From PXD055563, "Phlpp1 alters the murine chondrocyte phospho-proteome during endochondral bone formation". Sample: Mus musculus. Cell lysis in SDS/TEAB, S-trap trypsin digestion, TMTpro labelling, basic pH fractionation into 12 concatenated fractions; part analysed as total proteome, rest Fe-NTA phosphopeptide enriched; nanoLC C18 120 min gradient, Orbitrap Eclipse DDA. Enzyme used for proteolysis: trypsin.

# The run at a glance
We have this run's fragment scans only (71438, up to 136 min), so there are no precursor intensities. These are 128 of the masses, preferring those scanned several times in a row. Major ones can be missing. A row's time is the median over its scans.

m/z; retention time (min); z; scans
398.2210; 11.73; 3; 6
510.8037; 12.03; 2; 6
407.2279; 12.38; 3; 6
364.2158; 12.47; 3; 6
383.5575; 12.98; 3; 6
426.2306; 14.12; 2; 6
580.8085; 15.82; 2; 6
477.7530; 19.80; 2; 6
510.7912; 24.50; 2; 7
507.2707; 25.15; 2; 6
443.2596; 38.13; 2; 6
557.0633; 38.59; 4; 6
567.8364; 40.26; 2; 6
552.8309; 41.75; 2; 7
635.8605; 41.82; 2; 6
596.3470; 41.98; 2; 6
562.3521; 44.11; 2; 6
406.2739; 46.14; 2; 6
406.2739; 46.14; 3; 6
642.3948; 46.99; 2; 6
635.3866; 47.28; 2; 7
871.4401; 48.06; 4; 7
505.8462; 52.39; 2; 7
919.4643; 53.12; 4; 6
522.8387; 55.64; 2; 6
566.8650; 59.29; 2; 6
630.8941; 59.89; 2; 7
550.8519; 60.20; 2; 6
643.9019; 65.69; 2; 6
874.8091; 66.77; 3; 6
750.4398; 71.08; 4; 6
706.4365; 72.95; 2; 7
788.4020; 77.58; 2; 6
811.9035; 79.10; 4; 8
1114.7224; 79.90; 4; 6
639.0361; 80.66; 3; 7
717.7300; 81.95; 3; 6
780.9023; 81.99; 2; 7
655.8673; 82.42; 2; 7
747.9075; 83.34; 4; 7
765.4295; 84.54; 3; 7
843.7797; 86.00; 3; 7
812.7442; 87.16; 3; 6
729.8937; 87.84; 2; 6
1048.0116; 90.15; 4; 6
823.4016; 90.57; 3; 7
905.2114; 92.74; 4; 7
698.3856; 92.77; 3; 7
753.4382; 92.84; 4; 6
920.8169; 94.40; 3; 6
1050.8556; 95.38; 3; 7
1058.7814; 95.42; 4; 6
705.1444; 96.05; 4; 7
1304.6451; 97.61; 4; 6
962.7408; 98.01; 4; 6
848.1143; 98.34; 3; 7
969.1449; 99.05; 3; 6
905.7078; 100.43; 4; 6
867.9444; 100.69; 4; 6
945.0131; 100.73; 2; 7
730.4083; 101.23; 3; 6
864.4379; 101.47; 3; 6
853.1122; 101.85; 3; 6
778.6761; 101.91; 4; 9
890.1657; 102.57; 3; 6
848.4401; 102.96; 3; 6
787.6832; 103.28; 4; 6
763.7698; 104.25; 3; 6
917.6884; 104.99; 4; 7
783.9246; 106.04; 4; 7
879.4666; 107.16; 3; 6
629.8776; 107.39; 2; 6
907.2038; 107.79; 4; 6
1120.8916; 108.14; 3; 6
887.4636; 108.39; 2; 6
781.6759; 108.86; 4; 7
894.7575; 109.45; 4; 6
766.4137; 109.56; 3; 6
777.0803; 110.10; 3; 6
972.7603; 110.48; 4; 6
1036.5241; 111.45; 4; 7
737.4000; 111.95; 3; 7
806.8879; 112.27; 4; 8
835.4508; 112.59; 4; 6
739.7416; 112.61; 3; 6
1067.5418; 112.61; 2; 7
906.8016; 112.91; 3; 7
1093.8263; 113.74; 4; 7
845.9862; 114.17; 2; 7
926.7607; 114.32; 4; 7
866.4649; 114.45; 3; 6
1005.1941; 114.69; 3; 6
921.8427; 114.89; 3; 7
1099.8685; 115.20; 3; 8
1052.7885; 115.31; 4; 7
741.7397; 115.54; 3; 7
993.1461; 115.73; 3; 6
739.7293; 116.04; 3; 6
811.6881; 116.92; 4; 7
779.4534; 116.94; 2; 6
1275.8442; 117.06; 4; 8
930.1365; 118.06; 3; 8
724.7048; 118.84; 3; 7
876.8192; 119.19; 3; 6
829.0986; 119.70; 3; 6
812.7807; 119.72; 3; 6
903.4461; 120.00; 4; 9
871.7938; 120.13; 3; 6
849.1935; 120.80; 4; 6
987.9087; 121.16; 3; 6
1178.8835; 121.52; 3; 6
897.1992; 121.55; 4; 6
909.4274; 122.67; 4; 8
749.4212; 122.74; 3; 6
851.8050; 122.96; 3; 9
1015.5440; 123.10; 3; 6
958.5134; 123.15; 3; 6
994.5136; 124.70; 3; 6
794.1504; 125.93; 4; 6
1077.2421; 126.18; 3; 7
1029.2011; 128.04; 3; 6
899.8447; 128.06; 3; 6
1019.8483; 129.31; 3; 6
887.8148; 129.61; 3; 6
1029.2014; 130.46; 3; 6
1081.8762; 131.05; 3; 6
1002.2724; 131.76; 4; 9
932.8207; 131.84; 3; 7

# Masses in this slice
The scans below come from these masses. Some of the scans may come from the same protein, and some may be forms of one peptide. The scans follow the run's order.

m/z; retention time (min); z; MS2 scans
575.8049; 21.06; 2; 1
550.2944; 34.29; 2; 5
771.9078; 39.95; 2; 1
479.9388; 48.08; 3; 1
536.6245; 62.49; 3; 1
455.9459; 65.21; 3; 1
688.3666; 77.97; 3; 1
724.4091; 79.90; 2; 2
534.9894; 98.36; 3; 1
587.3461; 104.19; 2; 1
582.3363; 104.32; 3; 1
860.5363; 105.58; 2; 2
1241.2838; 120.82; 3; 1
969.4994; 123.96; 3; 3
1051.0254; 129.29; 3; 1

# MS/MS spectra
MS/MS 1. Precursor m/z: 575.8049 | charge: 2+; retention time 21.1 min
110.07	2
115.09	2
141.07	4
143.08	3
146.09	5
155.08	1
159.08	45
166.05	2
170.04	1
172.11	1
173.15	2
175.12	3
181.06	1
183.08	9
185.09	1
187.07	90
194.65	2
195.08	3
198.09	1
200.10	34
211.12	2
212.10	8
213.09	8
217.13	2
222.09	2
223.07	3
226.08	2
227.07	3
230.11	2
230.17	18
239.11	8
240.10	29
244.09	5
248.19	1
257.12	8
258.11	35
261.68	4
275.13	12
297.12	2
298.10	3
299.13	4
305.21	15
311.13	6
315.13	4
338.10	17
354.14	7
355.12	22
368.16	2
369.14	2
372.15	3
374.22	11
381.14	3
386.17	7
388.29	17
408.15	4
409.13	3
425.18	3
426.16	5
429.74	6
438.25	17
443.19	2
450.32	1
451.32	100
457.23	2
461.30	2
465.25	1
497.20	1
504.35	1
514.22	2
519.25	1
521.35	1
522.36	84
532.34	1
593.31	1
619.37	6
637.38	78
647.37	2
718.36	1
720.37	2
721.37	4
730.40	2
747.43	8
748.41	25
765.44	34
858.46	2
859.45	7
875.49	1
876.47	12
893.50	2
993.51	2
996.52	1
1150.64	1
Ion assignments: int. AA-CO = 115.09, int. AA = 143.08, a2 = 159.08, int. AQ-CO = 172.11, b2 = 187.07, int. AQ = 200.10, a3 = 230.11, b3-H2O = 240.10, int. QD = 244.09, int. QQ = 257.12, b3 = 258.11, cleaved tag = 305.21, int. QDA = 315.13, b4-H2O = 368.16, b4-NH3 = 369.14, int. QQD = 372.15, y4-H2O(2+) = 374.22, b4 = 386.17, y5-H2O(2+) = 438.25, int. AQQD = 443.19, y1 = 451.32, b5-NH3 = 497.20, y2-H2O = 504.35, b5 = 514.22, y2 = 522.36, y3-H2O = 619.37, y3 = 637.38, y4-H2O = 747.43, y4-NH3 = 748.41, y4 = 765.44, y5-H2O = 875.49, y5-NH3 = 876.47, y5 = 893.50
Candidate peptides:
1. DAAQQDAK[TMTpro]	99%
From: Ubiquitin domain-containing protein UBFD1 (Ubfd1, Q78JW9)

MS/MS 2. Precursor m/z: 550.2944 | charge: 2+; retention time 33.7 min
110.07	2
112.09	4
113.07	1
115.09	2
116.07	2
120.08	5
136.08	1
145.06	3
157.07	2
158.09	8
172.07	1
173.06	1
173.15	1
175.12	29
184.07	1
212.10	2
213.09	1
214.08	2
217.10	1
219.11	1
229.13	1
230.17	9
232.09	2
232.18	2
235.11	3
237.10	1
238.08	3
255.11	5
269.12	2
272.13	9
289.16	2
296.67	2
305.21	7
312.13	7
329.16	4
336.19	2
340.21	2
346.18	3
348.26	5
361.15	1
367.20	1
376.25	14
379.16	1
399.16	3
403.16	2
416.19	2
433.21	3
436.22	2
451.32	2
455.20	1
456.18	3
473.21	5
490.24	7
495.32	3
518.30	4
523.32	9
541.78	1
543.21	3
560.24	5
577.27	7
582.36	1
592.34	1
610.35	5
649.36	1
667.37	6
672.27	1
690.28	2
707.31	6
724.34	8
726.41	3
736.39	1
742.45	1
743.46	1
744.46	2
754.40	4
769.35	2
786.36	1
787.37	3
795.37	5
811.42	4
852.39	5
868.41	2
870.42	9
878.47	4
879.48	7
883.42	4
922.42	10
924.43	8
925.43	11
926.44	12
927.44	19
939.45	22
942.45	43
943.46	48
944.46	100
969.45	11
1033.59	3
Ion assignments: immonium R-NH3 = 112.09, immonium F = 120.08, y1-NH3 = 158.09, y1 = 175.12, int. SGS-H2O = 214.08, int. SGS = 232.09, y2-NH3 = 272.13, y2 = 289.16, cleaved tag = 305.21, y3-NH3 = 329.16, y3 = 346.18, a1 = 348.26, b1 = 376.25, int. FSGS = 379.16, y4-NH3 = 416.19, y4 = 433.21, y5-NH3 = 473.21, y5 = 490.24, a2 = 495.32, b2 = 523.32, p-NH3(2+) = 541.78, y6-NH3 = 560.24, y6 = 577.27, a3 = 582.36, b3-H2O = 592.34, b3 = 610.35, b4-H2O = 649.36, b4 = 667.37, y7-NH3 = 707.31, y7 = 724.34, a5 = 726.41, b5-H2O = 736.39, b5 = 754.40, b6 = 811.42
Candidate peptides:
1. [TMTpro]-AFSGSGNR	99%
From: Ubiquitin recognition factor in ER-associated degradation protein 1 (Ufd1, P70362)

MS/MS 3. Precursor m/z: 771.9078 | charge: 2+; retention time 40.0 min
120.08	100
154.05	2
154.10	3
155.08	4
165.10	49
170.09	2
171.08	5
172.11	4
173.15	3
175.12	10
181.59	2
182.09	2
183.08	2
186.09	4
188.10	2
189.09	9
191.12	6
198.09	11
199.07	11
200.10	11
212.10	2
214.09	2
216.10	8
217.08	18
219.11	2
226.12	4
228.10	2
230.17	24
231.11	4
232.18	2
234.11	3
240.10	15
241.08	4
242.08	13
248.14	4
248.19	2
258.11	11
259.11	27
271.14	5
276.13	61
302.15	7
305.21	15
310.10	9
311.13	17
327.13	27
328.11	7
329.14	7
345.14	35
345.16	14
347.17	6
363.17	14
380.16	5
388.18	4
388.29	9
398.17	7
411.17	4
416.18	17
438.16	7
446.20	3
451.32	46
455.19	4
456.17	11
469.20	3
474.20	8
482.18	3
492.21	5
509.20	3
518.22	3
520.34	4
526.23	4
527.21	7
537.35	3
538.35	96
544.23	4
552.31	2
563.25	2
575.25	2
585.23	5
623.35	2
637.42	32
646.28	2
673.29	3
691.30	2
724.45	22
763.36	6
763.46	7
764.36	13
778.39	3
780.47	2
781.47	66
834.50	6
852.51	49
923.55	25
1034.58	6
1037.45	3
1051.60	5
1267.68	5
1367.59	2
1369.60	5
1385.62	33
Ion assignments: immonium F = 120.08, int. QA-CO = 172.11, int. QS-CO = 188.10, int. SE-CO = 189.09, int. QS-H2O = 198.09, int. SE-H2O = 199.07, int. QA = 200.10, int. QS = 216.10, int. SE = 217.08, int. EQ-H2O = 240.10, a2 = 248.14, int. EQ = 258.11, b2-NH3 = 259.11, int. QAA = 271.14, b2 = 276.13, cleaved tag = 305.21, int. EQA-H2O = 311.13, int. QSE-H2O = 327.13, int. EQA = 329.14, int. QSE = 345.14, b3-H2O = 345.16, b3 = 363.17, int. SEQA = 416.18, y1 = 451.32, b4-H2O = 474.20, b4 = 492.21, y2-H2O = 520.34, y2 = 538.35, y3 = 637.42, b6-H2O = 673.29, b6 = 691.30, y4 = 724.45, y5-H2O = 763.46, y5 = 781.47, y6-H2O = 834.50, y6 = 852.51, y7 = 923.55, y8-NH3 = 1034.58, y8 = 1051.60, y10 = 1267.68
Candidate peptides:
1. FQSEQAAGSVSK[TMTpro]	99%
From: Mitochondrial fission 1 protein (Fis1, Q9CQ92)

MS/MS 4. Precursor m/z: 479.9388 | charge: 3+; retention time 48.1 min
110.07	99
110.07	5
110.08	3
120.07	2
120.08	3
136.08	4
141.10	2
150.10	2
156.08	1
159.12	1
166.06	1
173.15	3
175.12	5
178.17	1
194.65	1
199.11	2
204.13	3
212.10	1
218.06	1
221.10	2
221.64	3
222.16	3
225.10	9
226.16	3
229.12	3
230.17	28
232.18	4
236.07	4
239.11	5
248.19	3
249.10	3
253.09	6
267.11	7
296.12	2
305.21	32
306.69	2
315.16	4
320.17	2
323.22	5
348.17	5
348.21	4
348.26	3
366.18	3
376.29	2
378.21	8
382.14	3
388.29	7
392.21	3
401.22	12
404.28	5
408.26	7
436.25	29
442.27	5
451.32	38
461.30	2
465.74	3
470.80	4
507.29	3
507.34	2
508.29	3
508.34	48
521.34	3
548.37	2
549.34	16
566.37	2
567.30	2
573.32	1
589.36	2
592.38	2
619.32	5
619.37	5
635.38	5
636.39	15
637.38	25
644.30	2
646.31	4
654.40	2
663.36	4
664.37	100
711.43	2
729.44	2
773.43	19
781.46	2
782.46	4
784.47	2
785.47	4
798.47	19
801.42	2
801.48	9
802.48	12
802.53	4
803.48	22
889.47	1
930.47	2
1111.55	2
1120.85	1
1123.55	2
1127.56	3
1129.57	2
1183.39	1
Ion assignments: immonium H = 110.07, int. DH-CO = 225.10, y1(2+) = 226.16, int. LD = 229.12, int. HE-CO = 239.11, int. HE-H2O = 249.10, int. DH = 253.09, int. HE = 267.11, cleaved tag = 305.21, int. LDH = 366.18, int. DHE = 382.14, b4-H2O(2+) = 392.21, b4(2+) = 401.22, a1 = 408.26, b1 = 436.25, y1 = 451.32, b5(2+) = 465.74, y2 = 508.34, a2 = 521.34, b2 = 549.34, y3-H2O = 619.37, y3 = 637.38, b3 = 664.37, a4 = 773.43, b4 = 801.42, y5 = 889.47, b5 = 930.47
Candidate peptides:
1. [TMTpro]-MLDHEGK[TMTpro]	99%
From: Pre-mRNA-splicing factor ISY1 homolog (Isy1, Q69ZQ2)

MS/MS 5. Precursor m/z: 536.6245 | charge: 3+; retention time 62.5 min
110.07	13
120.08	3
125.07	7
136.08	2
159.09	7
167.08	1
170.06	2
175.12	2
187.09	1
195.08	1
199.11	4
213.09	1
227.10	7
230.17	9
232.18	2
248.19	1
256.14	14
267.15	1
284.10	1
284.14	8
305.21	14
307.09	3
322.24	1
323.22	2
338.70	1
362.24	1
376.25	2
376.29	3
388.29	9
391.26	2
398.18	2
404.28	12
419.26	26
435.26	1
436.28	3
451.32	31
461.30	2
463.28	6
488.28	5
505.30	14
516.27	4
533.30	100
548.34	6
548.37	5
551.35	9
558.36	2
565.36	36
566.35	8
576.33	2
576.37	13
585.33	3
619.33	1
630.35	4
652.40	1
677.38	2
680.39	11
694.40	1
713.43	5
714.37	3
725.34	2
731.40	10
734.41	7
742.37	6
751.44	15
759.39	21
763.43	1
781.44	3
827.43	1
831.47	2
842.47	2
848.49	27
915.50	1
Ion assignments: immonium F = 120.08, cleaved tag = 305.21, y3-H2O(2+) = 338.70, a1 = 376.29, b1 = 404.28, y1 = 451.32, y2-H2O = 548.34, b2 = 551.35, y2 = 566.35, a3 = 652.40, y3-NH3 = 677.38, b3 = 680.39, y3 = 694.40, y4-H2O = 763.43, y4 = 781.44, b4 = 827.43
Candidate peptides:
1. [TMTpro]-VFEM[Oxidation]SQDK[TMTpro]	99%
From: DNA replication licensing factor MCM6 (Mcm6, P97311)

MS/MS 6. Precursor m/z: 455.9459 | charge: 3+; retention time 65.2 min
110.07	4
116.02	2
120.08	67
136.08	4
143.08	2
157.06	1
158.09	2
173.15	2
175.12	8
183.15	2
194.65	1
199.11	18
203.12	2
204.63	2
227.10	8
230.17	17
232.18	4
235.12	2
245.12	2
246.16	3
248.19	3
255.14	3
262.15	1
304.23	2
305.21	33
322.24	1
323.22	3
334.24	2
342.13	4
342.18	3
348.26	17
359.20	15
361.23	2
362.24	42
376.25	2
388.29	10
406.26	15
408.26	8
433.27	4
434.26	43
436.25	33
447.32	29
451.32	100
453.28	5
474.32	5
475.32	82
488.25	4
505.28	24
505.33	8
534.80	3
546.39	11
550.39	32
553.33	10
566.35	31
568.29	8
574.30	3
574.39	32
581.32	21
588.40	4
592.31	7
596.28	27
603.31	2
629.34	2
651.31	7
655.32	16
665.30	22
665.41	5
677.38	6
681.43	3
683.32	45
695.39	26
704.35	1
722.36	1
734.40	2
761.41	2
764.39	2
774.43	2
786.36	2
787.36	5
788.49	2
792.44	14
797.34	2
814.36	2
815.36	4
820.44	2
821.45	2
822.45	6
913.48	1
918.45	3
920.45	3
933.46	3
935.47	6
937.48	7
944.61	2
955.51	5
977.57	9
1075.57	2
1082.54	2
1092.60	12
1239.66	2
Ion assignments: cleaved tag = 305.21, a1 = 334.24, int. PED = 342.13, b1 = 362.24, a2 = 447.32, y1 = 451.32, b2 = 475.32, a3 = 546.39, y2 = 566.35, b3 = 574.39, y3-H2O = 677.38, y3 = 695.39, y4-H2O = 774.43, y4 = 792.44
Candidate peptides:
1. [TMTpro]-GLVPEDK[TMTpro]	99%
From: Ubiquitin domain-containing protein UBFD1 (Ubfd1, Q78JW9)

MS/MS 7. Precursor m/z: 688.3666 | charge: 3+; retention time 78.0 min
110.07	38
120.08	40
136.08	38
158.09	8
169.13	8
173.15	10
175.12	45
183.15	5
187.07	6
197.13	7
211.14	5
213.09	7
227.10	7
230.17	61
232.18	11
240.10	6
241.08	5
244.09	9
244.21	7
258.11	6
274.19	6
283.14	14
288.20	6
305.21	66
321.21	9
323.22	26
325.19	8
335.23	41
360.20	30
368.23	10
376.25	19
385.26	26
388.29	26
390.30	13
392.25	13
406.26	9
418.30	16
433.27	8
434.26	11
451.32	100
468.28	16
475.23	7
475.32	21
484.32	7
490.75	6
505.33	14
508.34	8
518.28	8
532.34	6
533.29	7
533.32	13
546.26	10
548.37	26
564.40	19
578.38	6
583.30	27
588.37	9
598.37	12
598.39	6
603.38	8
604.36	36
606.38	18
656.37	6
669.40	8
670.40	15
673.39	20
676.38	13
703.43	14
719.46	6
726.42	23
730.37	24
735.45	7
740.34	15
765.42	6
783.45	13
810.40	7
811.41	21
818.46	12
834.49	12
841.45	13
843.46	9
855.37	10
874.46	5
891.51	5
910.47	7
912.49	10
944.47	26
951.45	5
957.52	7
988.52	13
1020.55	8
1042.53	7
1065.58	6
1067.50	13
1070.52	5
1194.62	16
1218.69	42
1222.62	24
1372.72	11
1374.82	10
Ion assignments: y1-NH3 = 158.09, y1 = 175.12, y2 = 288.20, cleaved tag = 305.21, y3-NH3 = 368.23, y3 = 385.26, b1 = 392.25, y4 = 484.32, b2 = 505.33, a3 = 578.38, b3-H2O = 588.37, b3 = 606.38, y6 = 669.40, y6+i = 670.40, b4 = 719.46, y7 = 783.45, b5 = 834.49, b6 = 891.51, y8 = 912.49, b7 = 1020.55
Candidate peptides:
1. [TMTpro]-SLTLDGEEENGQVPLR as its M+2 isotope	90%
From: Eukaryotic translation initiation factor 2D (Eif2d, Q61211)

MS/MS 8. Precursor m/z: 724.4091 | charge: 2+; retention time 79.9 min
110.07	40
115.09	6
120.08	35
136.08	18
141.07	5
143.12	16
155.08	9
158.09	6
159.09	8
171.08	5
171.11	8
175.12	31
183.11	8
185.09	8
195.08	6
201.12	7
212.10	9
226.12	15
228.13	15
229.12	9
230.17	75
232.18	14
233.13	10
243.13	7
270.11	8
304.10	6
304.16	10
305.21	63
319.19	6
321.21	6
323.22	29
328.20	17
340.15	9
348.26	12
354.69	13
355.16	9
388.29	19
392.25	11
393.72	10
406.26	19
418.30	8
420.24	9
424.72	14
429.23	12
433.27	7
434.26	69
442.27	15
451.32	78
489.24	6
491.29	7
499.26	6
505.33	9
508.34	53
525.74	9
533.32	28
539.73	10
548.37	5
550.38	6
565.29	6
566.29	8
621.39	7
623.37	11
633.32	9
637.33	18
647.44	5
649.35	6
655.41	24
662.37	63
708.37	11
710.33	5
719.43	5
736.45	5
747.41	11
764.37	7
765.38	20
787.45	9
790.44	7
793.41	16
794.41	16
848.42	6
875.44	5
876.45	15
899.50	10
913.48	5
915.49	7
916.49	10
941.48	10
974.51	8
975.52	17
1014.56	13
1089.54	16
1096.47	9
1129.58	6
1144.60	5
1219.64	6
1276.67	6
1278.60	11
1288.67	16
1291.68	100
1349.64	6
Ion assignments: immonium F = 120.08, cleaved tag = 305.21, a1 = 406.26, b1 = 434.26, y1 = 451.32, a2 = 505.33, y2 = 508.34, b2 = 533.32, y3 = 655.41, b3 = 662.37, b4 = 793.41, b4+i = 794.41, y5 = 915.49, y6 = 1014.56
Candidate peptides:
1. [TMTpro]-EVEMFGK[TMTpro]	99%
From: Inactive tyrosine-protein kinase 7 (Ptk7, Q8BKG3)

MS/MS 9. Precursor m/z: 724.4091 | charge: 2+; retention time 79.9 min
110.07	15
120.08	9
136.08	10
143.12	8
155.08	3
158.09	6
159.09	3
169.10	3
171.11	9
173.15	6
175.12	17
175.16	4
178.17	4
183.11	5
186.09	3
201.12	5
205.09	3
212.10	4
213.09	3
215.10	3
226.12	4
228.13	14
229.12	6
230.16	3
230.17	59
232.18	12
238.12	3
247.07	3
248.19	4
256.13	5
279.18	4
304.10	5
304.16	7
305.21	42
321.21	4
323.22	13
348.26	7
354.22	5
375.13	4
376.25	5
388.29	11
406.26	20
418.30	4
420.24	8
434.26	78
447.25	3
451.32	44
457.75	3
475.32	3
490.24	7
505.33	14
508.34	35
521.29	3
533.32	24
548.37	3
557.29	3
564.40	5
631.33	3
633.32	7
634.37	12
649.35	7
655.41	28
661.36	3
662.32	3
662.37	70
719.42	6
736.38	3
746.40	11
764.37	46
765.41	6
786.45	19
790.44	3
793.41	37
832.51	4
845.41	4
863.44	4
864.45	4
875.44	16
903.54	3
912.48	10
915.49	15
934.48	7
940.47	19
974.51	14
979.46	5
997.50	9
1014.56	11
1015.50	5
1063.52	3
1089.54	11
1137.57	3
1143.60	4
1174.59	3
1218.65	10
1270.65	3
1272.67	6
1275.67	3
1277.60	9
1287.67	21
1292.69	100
The same precursor as scan 8 and at about the same time. The peaks in common include that scan's b2, b3, b4, y1, y2, y3, y5 and y6.
Ion assignments: immonium F = 120.08, cleaved tag = 305.21, a1 = 406.26, b1 = 434.26, y1 = 451.32, a2 = 505.33, y2 = 508.34, b2 = 533.32, a3 = 634.37, y3 = 655.41, b3 = 662.37, a4 = 765.41, y4 = 786.45, b4 = 793.41, a5 = 912.48, y5 = 915.49, b5 = 940.47, b6 = 997.50, y6 = 1014.56
Candidate peptides:
1. [TMTpro]-EVEMFGK[TMTpro]	99%
From: Inactive tyrosine-protein kinase 7 (Ptk7, Q8BKG3)

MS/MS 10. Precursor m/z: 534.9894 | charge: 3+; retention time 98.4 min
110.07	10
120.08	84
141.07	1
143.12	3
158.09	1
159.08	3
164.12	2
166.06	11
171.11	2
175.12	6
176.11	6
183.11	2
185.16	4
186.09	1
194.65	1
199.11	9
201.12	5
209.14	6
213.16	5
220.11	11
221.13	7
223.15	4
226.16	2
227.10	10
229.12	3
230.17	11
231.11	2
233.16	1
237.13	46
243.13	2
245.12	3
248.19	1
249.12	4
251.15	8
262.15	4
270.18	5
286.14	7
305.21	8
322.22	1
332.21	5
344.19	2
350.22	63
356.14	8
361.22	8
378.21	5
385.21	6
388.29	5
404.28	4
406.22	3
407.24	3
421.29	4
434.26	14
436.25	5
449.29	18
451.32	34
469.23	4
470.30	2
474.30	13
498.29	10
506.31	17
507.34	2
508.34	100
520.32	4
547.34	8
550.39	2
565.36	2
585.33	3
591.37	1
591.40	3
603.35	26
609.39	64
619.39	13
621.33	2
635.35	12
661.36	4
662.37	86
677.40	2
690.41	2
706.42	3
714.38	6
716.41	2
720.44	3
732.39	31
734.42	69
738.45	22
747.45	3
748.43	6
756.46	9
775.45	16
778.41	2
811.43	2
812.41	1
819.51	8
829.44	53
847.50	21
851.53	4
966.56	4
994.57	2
Ion assignments: immonium H = 110.07, immonium F = 120.08, int. TG-H2O = 141.07, int. GI-CO = 143.12, int. TG = 159.08, int. GI = 171.11, int. LV-CO = 185.16, int. ID-CO = 201.12, a2 = 209.14, int. LV = 213.16, int. FT-CO = 221.13, int. HL-CO = 223.15, y1(2+) = 226.16, int. ID = 229.12, int. FT-H2O = 231.11, b2 = 237.13, int. FT = 249.12, int. HL = 251.15, int. LVG = 270.18, int. GID = 286.14, cleaved tag = 305.21, a3 = 322.22, b3-H2O = 332.21, b3 = 350.22, int. VGID = 385.21, int. HLVG = 407.24, a4 = 421.29, b4 = 449.29, y1 = 451.32, b5 = 506.31, y2 = 508.34, y3-H2O = 591.37, a6 = 591.40, y3 = 609.39, b6 = 619.39, a7 = 706.42, b7-H2O = 716.41, b7 = 734.42, y4-H2O = 738.45, y4 = 756.46, a8 = 819.51, b8 = 847.50, y5-H2O = 851.53, y6-H2O = 966.56, b9 = 994.57
Candidate peptides:
1. VHLVGIDIFTGK[TMTpro]	99%
From: Eukaryotic translation initiation factor 5A-1 (Eif5a, P63242) (or a close relative)

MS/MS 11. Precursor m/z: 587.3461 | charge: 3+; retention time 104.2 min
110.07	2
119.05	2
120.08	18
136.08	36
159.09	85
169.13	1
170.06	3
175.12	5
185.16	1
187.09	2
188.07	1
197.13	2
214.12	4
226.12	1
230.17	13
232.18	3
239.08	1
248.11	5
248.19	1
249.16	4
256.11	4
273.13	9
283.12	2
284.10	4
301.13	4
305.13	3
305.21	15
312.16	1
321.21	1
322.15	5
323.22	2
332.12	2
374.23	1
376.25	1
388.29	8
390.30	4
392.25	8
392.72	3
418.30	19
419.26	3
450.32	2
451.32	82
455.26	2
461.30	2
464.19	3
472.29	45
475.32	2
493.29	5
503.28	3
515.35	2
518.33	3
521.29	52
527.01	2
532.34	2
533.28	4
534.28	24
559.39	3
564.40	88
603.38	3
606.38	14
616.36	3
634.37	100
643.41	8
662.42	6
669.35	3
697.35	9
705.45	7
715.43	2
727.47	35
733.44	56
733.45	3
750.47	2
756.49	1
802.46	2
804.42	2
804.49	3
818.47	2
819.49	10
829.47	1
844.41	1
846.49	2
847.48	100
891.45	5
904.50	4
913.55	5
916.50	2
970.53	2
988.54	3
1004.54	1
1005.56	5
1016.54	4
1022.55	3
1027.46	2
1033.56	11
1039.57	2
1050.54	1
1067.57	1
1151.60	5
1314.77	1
Ion assignments: immonium Y = 136.08, immonium W = 159.09, int. VN = 214.12, int. NW-CO = 273.13, int. NW = 301.13, cleaved tag = 305.21, b1 = 392.25, y1 = 451.32, int. NWY = 464.19, a2 = 493.29, b2-H2O = 503.28, b2 = 521.29, y2 = 564.40, a3 = 606.38, b3-H2O = 616.36, b3 = 634.37, a4 = 705.45, b4-H2O = 715.43, y3 = 727.47, b4 = 733.44, a5 = 819.49, b5-H2O = 829.47, b5 = 847.48, y4 = 913.55, a6 = 1005.56, b6-NH3 = 1016.54, b6 = 1033.56
Candidate peptides:
1. [TMTpro]-SELVNWYLK[TMTpro]	99%
From: DNA replication licensing factor MCM6 (Mcm6, P97311)

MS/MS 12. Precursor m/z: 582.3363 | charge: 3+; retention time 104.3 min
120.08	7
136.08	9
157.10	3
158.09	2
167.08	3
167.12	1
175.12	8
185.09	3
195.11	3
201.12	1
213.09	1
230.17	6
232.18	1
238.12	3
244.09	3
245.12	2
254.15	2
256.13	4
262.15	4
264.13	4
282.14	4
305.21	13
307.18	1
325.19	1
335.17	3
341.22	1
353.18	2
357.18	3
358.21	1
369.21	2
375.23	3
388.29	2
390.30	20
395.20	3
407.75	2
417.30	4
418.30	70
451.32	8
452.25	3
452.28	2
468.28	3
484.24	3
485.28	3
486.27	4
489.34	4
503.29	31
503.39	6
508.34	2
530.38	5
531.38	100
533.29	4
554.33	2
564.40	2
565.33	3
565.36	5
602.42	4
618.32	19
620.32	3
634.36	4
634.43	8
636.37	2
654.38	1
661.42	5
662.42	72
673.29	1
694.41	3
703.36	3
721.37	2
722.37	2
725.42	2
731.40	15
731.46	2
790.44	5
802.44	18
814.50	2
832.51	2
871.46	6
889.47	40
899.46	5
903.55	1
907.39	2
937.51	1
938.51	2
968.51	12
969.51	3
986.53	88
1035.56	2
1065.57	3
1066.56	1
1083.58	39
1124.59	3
Ion assignments: int. PS-CO = 157.10, y1-NH3 = 158.09, int. PS-H2O = 167.08, int. PP-CO = 167.12, y1 = 175.12, int. PS = 185.09, int. PP = 195.11, int. LS = 201.12, int. PSA-H2O = 238.12, int. DQ = 244.09, y2-NH3 = 245.12, int. PSA = 256.13, y2 = 262.15, int. PPS-H2O = 264.13, int. PPS = 282.14, cleaved tag = 305.21, int. PPSA = 353.18, int. LDQ = 357.18, y3-NH3 = 358.21, int. PSAL = 369.21, y3 = 375.23, a1 = 390.30, b1 = 418.30, int. PSALD = 484.24, y4-H2O = 485.28, y4-NH3 = 486.27, y4 = 503.29, a2 = 503.39, b2 = 531.38, y10-H2O(2+) = 533.29, y5 = 618.32, a3 = 634.43, b3 = 662.42, y6 = 731.40, y7 = 802.44, y8-H2O = 871.46, y8 = 889.47, y9-H2O = 968.51, y9-NH3 = 969.51, y9 = 986.53, y10-H2O = 1065.57, y10-NH3 = 1066.56, y10 = 1083.58
Candidate peptides:
1. [TMTpro]-IIMPPSALDQLSR	99%
From: Ubiquitin recognition factor in ER-associated degradation protein 1 (Ufd1, P70362)

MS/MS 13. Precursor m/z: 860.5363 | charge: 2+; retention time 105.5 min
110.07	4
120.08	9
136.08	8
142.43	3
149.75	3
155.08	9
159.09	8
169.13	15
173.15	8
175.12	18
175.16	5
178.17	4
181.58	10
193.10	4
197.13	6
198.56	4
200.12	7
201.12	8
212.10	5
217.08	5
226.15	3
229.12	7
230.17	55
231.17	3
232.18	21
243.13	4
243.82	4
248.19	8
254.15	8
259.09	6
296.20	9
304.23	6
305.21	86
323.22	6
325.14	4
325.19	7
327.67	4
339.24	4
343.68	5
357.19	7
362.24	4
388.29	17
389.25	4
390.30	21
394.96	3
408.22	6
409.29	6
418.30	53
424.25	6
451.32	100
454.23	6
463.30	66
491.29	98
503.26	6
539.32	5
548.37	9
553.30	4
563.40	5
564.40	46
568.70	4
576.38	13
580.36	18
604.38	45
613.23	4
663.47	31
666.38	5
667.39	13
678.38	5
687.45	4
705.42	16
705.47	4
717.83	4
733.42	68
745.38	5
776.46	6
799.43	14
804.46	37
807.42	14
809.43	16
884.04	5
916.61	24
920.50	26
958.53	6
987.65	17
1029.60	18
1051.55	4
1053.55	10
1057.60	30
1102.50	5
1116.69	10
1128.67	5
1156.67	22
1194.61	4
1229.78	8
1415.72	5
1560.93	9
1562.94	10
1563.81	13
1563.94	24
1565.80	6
Ion assignments: int. GP = 155.08, immonium W = 159.09, int. PV-CO = 169.13, int. PV = 197.13, int. IE = 243.13, int. GPV = 254.15, int. PVV = 296.20, cleaved tag = 305.21, int. AGPV = 325.19, y1 = 451.32, a1 = 463.30, b1 = 491.29, y2 = 564.40, a2 = 576.38, b2 = 604.38, y3 = 663.47, a3 = 705.42, b3 = 733.42, a4 = 776.46, b4 = 804.46, y6 = 916.61, b6 = 958.53, y7 = 987.65, a7 = 1029.60, b7 = 1057.60, y8 = 1116.69, a8 = 1128.67, b8 = 1156.67, y9 = 1229.78
Candidate peptides:
1. [TMTpro]-WIEAGPVVLK[TMTpro]	99%
From: Inactive tyrosine-protein kinase 7 (Ptk7, Q8BKG3)
Probable second peptide in the scan: [TMTpro]-LMEEIMSEK[TMTpro], charge 2, m/z 859.47; its peaks: y2 = 580.36, y3 = 667.39, b3 = 678.38, b4 = 807.42, b5 = 920.50, b6 = 1051.55

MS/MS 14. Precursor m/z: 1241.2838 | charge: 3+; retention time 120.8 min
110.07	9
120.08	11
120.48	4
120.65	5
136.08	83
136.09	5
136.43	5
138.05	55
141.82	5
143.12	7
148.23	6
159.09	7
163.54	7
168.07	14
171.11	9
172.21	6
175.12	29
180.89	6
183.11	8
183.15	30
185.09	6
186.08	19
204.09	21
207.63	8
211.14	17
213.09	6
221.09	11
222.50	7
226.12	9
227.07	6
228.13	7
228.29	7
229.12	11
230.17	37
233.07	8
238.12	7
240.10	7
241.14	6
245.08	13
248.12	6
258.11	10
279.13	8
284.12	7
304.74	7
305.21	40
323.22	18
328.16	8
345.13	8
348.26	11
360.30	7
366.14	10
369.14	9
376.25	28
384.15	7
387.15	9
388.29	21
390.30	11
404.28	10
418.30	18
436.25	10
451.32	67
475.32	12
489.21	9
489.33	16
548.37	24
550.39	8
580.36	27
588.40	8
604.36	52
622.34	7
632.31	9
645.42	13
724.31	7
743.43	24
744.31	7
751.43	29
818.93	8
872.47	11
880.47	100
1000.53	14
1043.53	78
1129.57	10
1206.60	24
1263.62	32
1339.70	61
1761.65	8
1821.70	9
Ion assignments: immonium F = 120.08, immonium Y = 136.08, int. PL-CO = 183.15, int. PL = 211.14, int. YG = 221.09, int. DE-H2O = 227.07, int. ID = 229.12, int. EQ-H2O = 240.10, int. DE = 245.08, int. EQ = 258.11, cleaved tag = 305.21, a1 = 348.26, int. EQE-H2O = 369.14, b1 = 376.25, int. YYG = 384.15, int. EQE = 387.15, y1 = 451.32, b2 = 489.33, y2 = 580.36, b3 = 604.36, y3 = 743.43, b4 = 751.43, y4 = 872.47, b5 = 880.47, y5 = 1000.53, b6 = 1043.53, y6 = 1129.57, b7 = 1206.60, b8 = 1263.62, y8 = 1339.70
Candidate peptides:
1. [TMTpro]-AIDFEYYGYLDEDDGVIVPLEQEYEK[TMTpro] as its M+1 isotope	99%
From: Pre-mRNA-splicing factor ISY1 homolog (Isy1, Q69ZQ2)

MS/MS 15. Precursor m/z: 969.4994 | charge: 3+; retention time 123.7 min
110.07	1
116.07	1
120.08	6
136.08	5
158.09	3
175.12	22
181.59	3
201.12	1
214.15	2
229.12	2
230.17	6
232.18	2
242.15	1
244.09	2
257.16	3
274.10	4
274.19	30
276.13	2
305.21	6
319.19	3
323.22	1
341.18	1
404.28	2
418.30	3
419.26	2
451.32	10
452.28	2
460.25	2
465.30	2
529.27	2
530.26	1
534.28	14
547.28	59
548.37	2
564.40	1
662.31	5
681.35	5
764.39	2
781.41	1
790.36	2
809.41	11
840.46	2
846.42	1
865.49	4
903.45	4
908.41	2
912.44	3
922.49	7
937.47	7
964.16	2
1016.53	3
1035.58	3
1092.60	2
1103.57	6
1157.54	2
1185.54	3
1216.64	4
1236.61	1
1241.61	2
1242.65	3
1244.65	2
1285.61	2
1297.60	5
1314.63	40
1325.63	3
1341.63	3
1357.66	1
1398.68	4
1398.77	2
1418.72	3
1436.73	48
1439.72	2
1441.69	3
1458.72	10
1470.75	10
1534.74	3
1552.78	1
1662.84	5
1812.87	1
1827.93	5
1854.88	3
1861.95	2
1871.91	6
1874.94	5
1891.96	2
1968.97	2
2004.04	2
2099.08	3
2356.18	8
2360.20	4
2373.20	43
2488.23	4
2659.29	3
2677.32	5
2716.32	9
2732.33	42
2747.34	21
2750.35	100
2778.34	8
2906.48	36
Ion assignments: immonium F = 120.08, immonium Y = 136.08, y1-NH3 = 158.09, y1 = 175.12, int. LS = 201.12, int. QL-CO = 214.15, int. EV = 229.12, int. QL = 242.15, int. QD = 244.09, y2-NH3 = 257.16, int. SGE = 274.10, y2 = 274.19, int. FQ = 276.13, cleaved tag = 305.21, b1 = 419.26, y4 = 460.25, y5-H2O = 529.27, y5-NH3 = 530.26, b2 = 534.28, y5 = 547.28, y6 = 662.31, b3 = 681.35, a4 = 781.41, y7 = 790.36, b4 = 809.41, y8 = 903.45, b5 = 922.49, y9 = 1016.53, b6 = 1035.58, b7 = 1092.60, y10 = 1103.57, y11 = 1216.64, y13-H2O = 1418.72, y13 = 1436.73, b10 = 1470.75, y17-NH3 = 1854.88, y17 = 1871.91, b15 = 2004.04, y21-NH3 = 2356.18, b18 = 2360.20, y21 = 2373.20, y22 = 2488.23, p = 2906.48
Candidate peptides:
1. [TMTpro]-NDFQLIGIQDGYLSLLQDSGEVR and a sodium ion in place of a proton (+21.982 Da), position not fixed by the fragments	90%
From: Eukaryotic translation initiation factor 5A-1 (Eif5a, P63242)

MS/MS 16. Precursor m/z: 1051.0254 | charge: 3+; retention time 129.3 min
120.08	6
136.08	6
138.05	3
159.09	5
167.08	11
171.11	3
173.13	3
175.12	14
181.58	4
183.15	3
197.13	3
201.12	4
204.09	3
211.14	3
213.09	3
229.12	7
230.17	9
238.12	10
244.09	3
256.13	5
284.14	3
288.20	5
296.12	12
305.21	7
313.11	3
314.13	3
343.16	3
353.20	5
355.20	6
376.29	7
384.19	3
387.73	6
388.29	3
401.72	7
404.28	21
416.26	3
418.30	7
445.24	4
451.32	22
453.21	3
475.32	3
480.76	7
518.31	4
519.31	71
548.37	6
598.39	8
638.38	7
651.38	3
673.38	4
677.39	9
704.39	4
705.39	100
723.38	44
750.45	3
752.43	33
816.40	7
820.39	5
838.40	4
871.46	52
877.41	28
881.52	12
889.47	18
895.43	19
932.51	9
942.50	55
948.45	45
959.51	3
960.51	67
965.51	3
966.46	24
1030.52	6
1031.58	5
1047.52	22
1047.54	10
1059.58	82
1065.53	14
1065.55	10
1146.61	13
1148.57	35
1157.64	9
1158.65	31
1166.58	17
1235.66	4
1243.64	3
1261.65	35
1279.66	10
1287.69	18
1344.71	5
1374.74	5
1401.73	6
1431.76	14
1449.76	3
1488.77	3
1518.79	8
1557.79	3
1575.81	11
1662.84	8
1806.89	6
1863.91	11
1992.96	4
Ion assignments: none made
Candidate peptides: no peptide assigned

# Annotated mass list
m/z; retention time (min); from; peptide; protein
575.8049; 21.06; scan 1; DAAQQDAK[TMTpro]; Ubfd1
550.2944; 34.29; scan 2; [TMTpro]-AFSGSGNR; Ufd1
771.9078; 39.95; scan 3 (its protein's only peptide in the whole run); FQSEQAAGSVSK[TMTpro]; Fis1 (rests on one peptide)
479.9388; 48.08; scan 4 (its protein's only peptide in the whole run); [TMTpro]-MLDHEGK[TMTpro]; Isy1 (rests on one peptide)
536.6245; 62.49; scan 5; [TMTpro]-VFEM[Oxidation]SQDK[TMTpro]; Mcm6
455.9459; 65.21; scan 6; [TMTpro]-GLVPEDK[TMTpro]; Ubfd1
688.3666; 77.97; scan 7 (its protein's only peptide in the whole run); [TMTpro]-SLTLDGEEENGQVPLR as its M+2 isotope; Eif2d (rests on one peptide)
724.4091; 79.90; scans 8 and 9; [TMTpro]-EVEMFGK[TMTpro]; Ptk7
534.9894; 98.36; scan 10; VHLVGIDIFTGK[TMTpro]; Eif5a (or a close relative)
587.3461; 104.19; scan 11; [TMTpro]-SELVNWYLK[TMTpro]; Mcm6
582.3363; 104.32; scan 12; [TMTpro]-IIMPPSALDQLSR; Ufd1
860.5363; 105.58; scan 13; [TMTpro]-WIEAGPVVLK[TMTpro]; Ptk7
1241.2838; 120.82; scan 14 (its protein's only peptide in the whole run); [TMTpro]-AIDFEYYGYLDEDDGVIVPLEQEYEK[TMTpro] as its M+1 isotope; Isy1 (rests on one peptide)
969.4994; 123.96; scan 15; [TMTpro]-NDFQLIGIQDGYLSLLQDSGEVR plus a sodium ion in place of a proton (+21.982 Da), site not determined; Eif5a
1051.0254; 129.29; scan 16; no label; -

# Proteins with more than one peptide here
- Scans 1 and 6: 2 peptides of Ubiquitin domain-containing protein UBFD1 (Ubfd1, Q78JW9). These scans cover residues 190-196 and 227-234 of its 368 residues.
- Scans 2 and 12: 2 peptides of Ubiquitin recognition factor in ER-associated degradation protein 1 (Ufd1, P70362). These scans cover residues 46-58 and 227-234 of its 307 residues.
- Scans 4 and 14: 2 peptides of Pre-mRNA-splicing factor ISY1 homolog (Isy1, Q69ZQ2). These scans cover residues 106-112 and 154-179 of its 285 residues.
- Scans 5 and 11: 2 peptides of DNA replication licensing factor MCM6 (Mcm6, P97311). These scans cover residues 337-344 and 746-754 of its 821 residues.
- Scans 8, 9 and 13: 2 peptides of Inactive tyrosine-protein kinase 7 (Ptk7, Q8BKG3). These scans cover residues 115-124 and 838-844 of its 1062 residues.
- Scans 10 and 15: 2 peptides of Eukaryotic translation initiation factor 5A-1 (Eif5a, P63242). These scans cover residues 56-67 and 87-109 of its 154 residues. 1 of the peptides could also come from a close relative.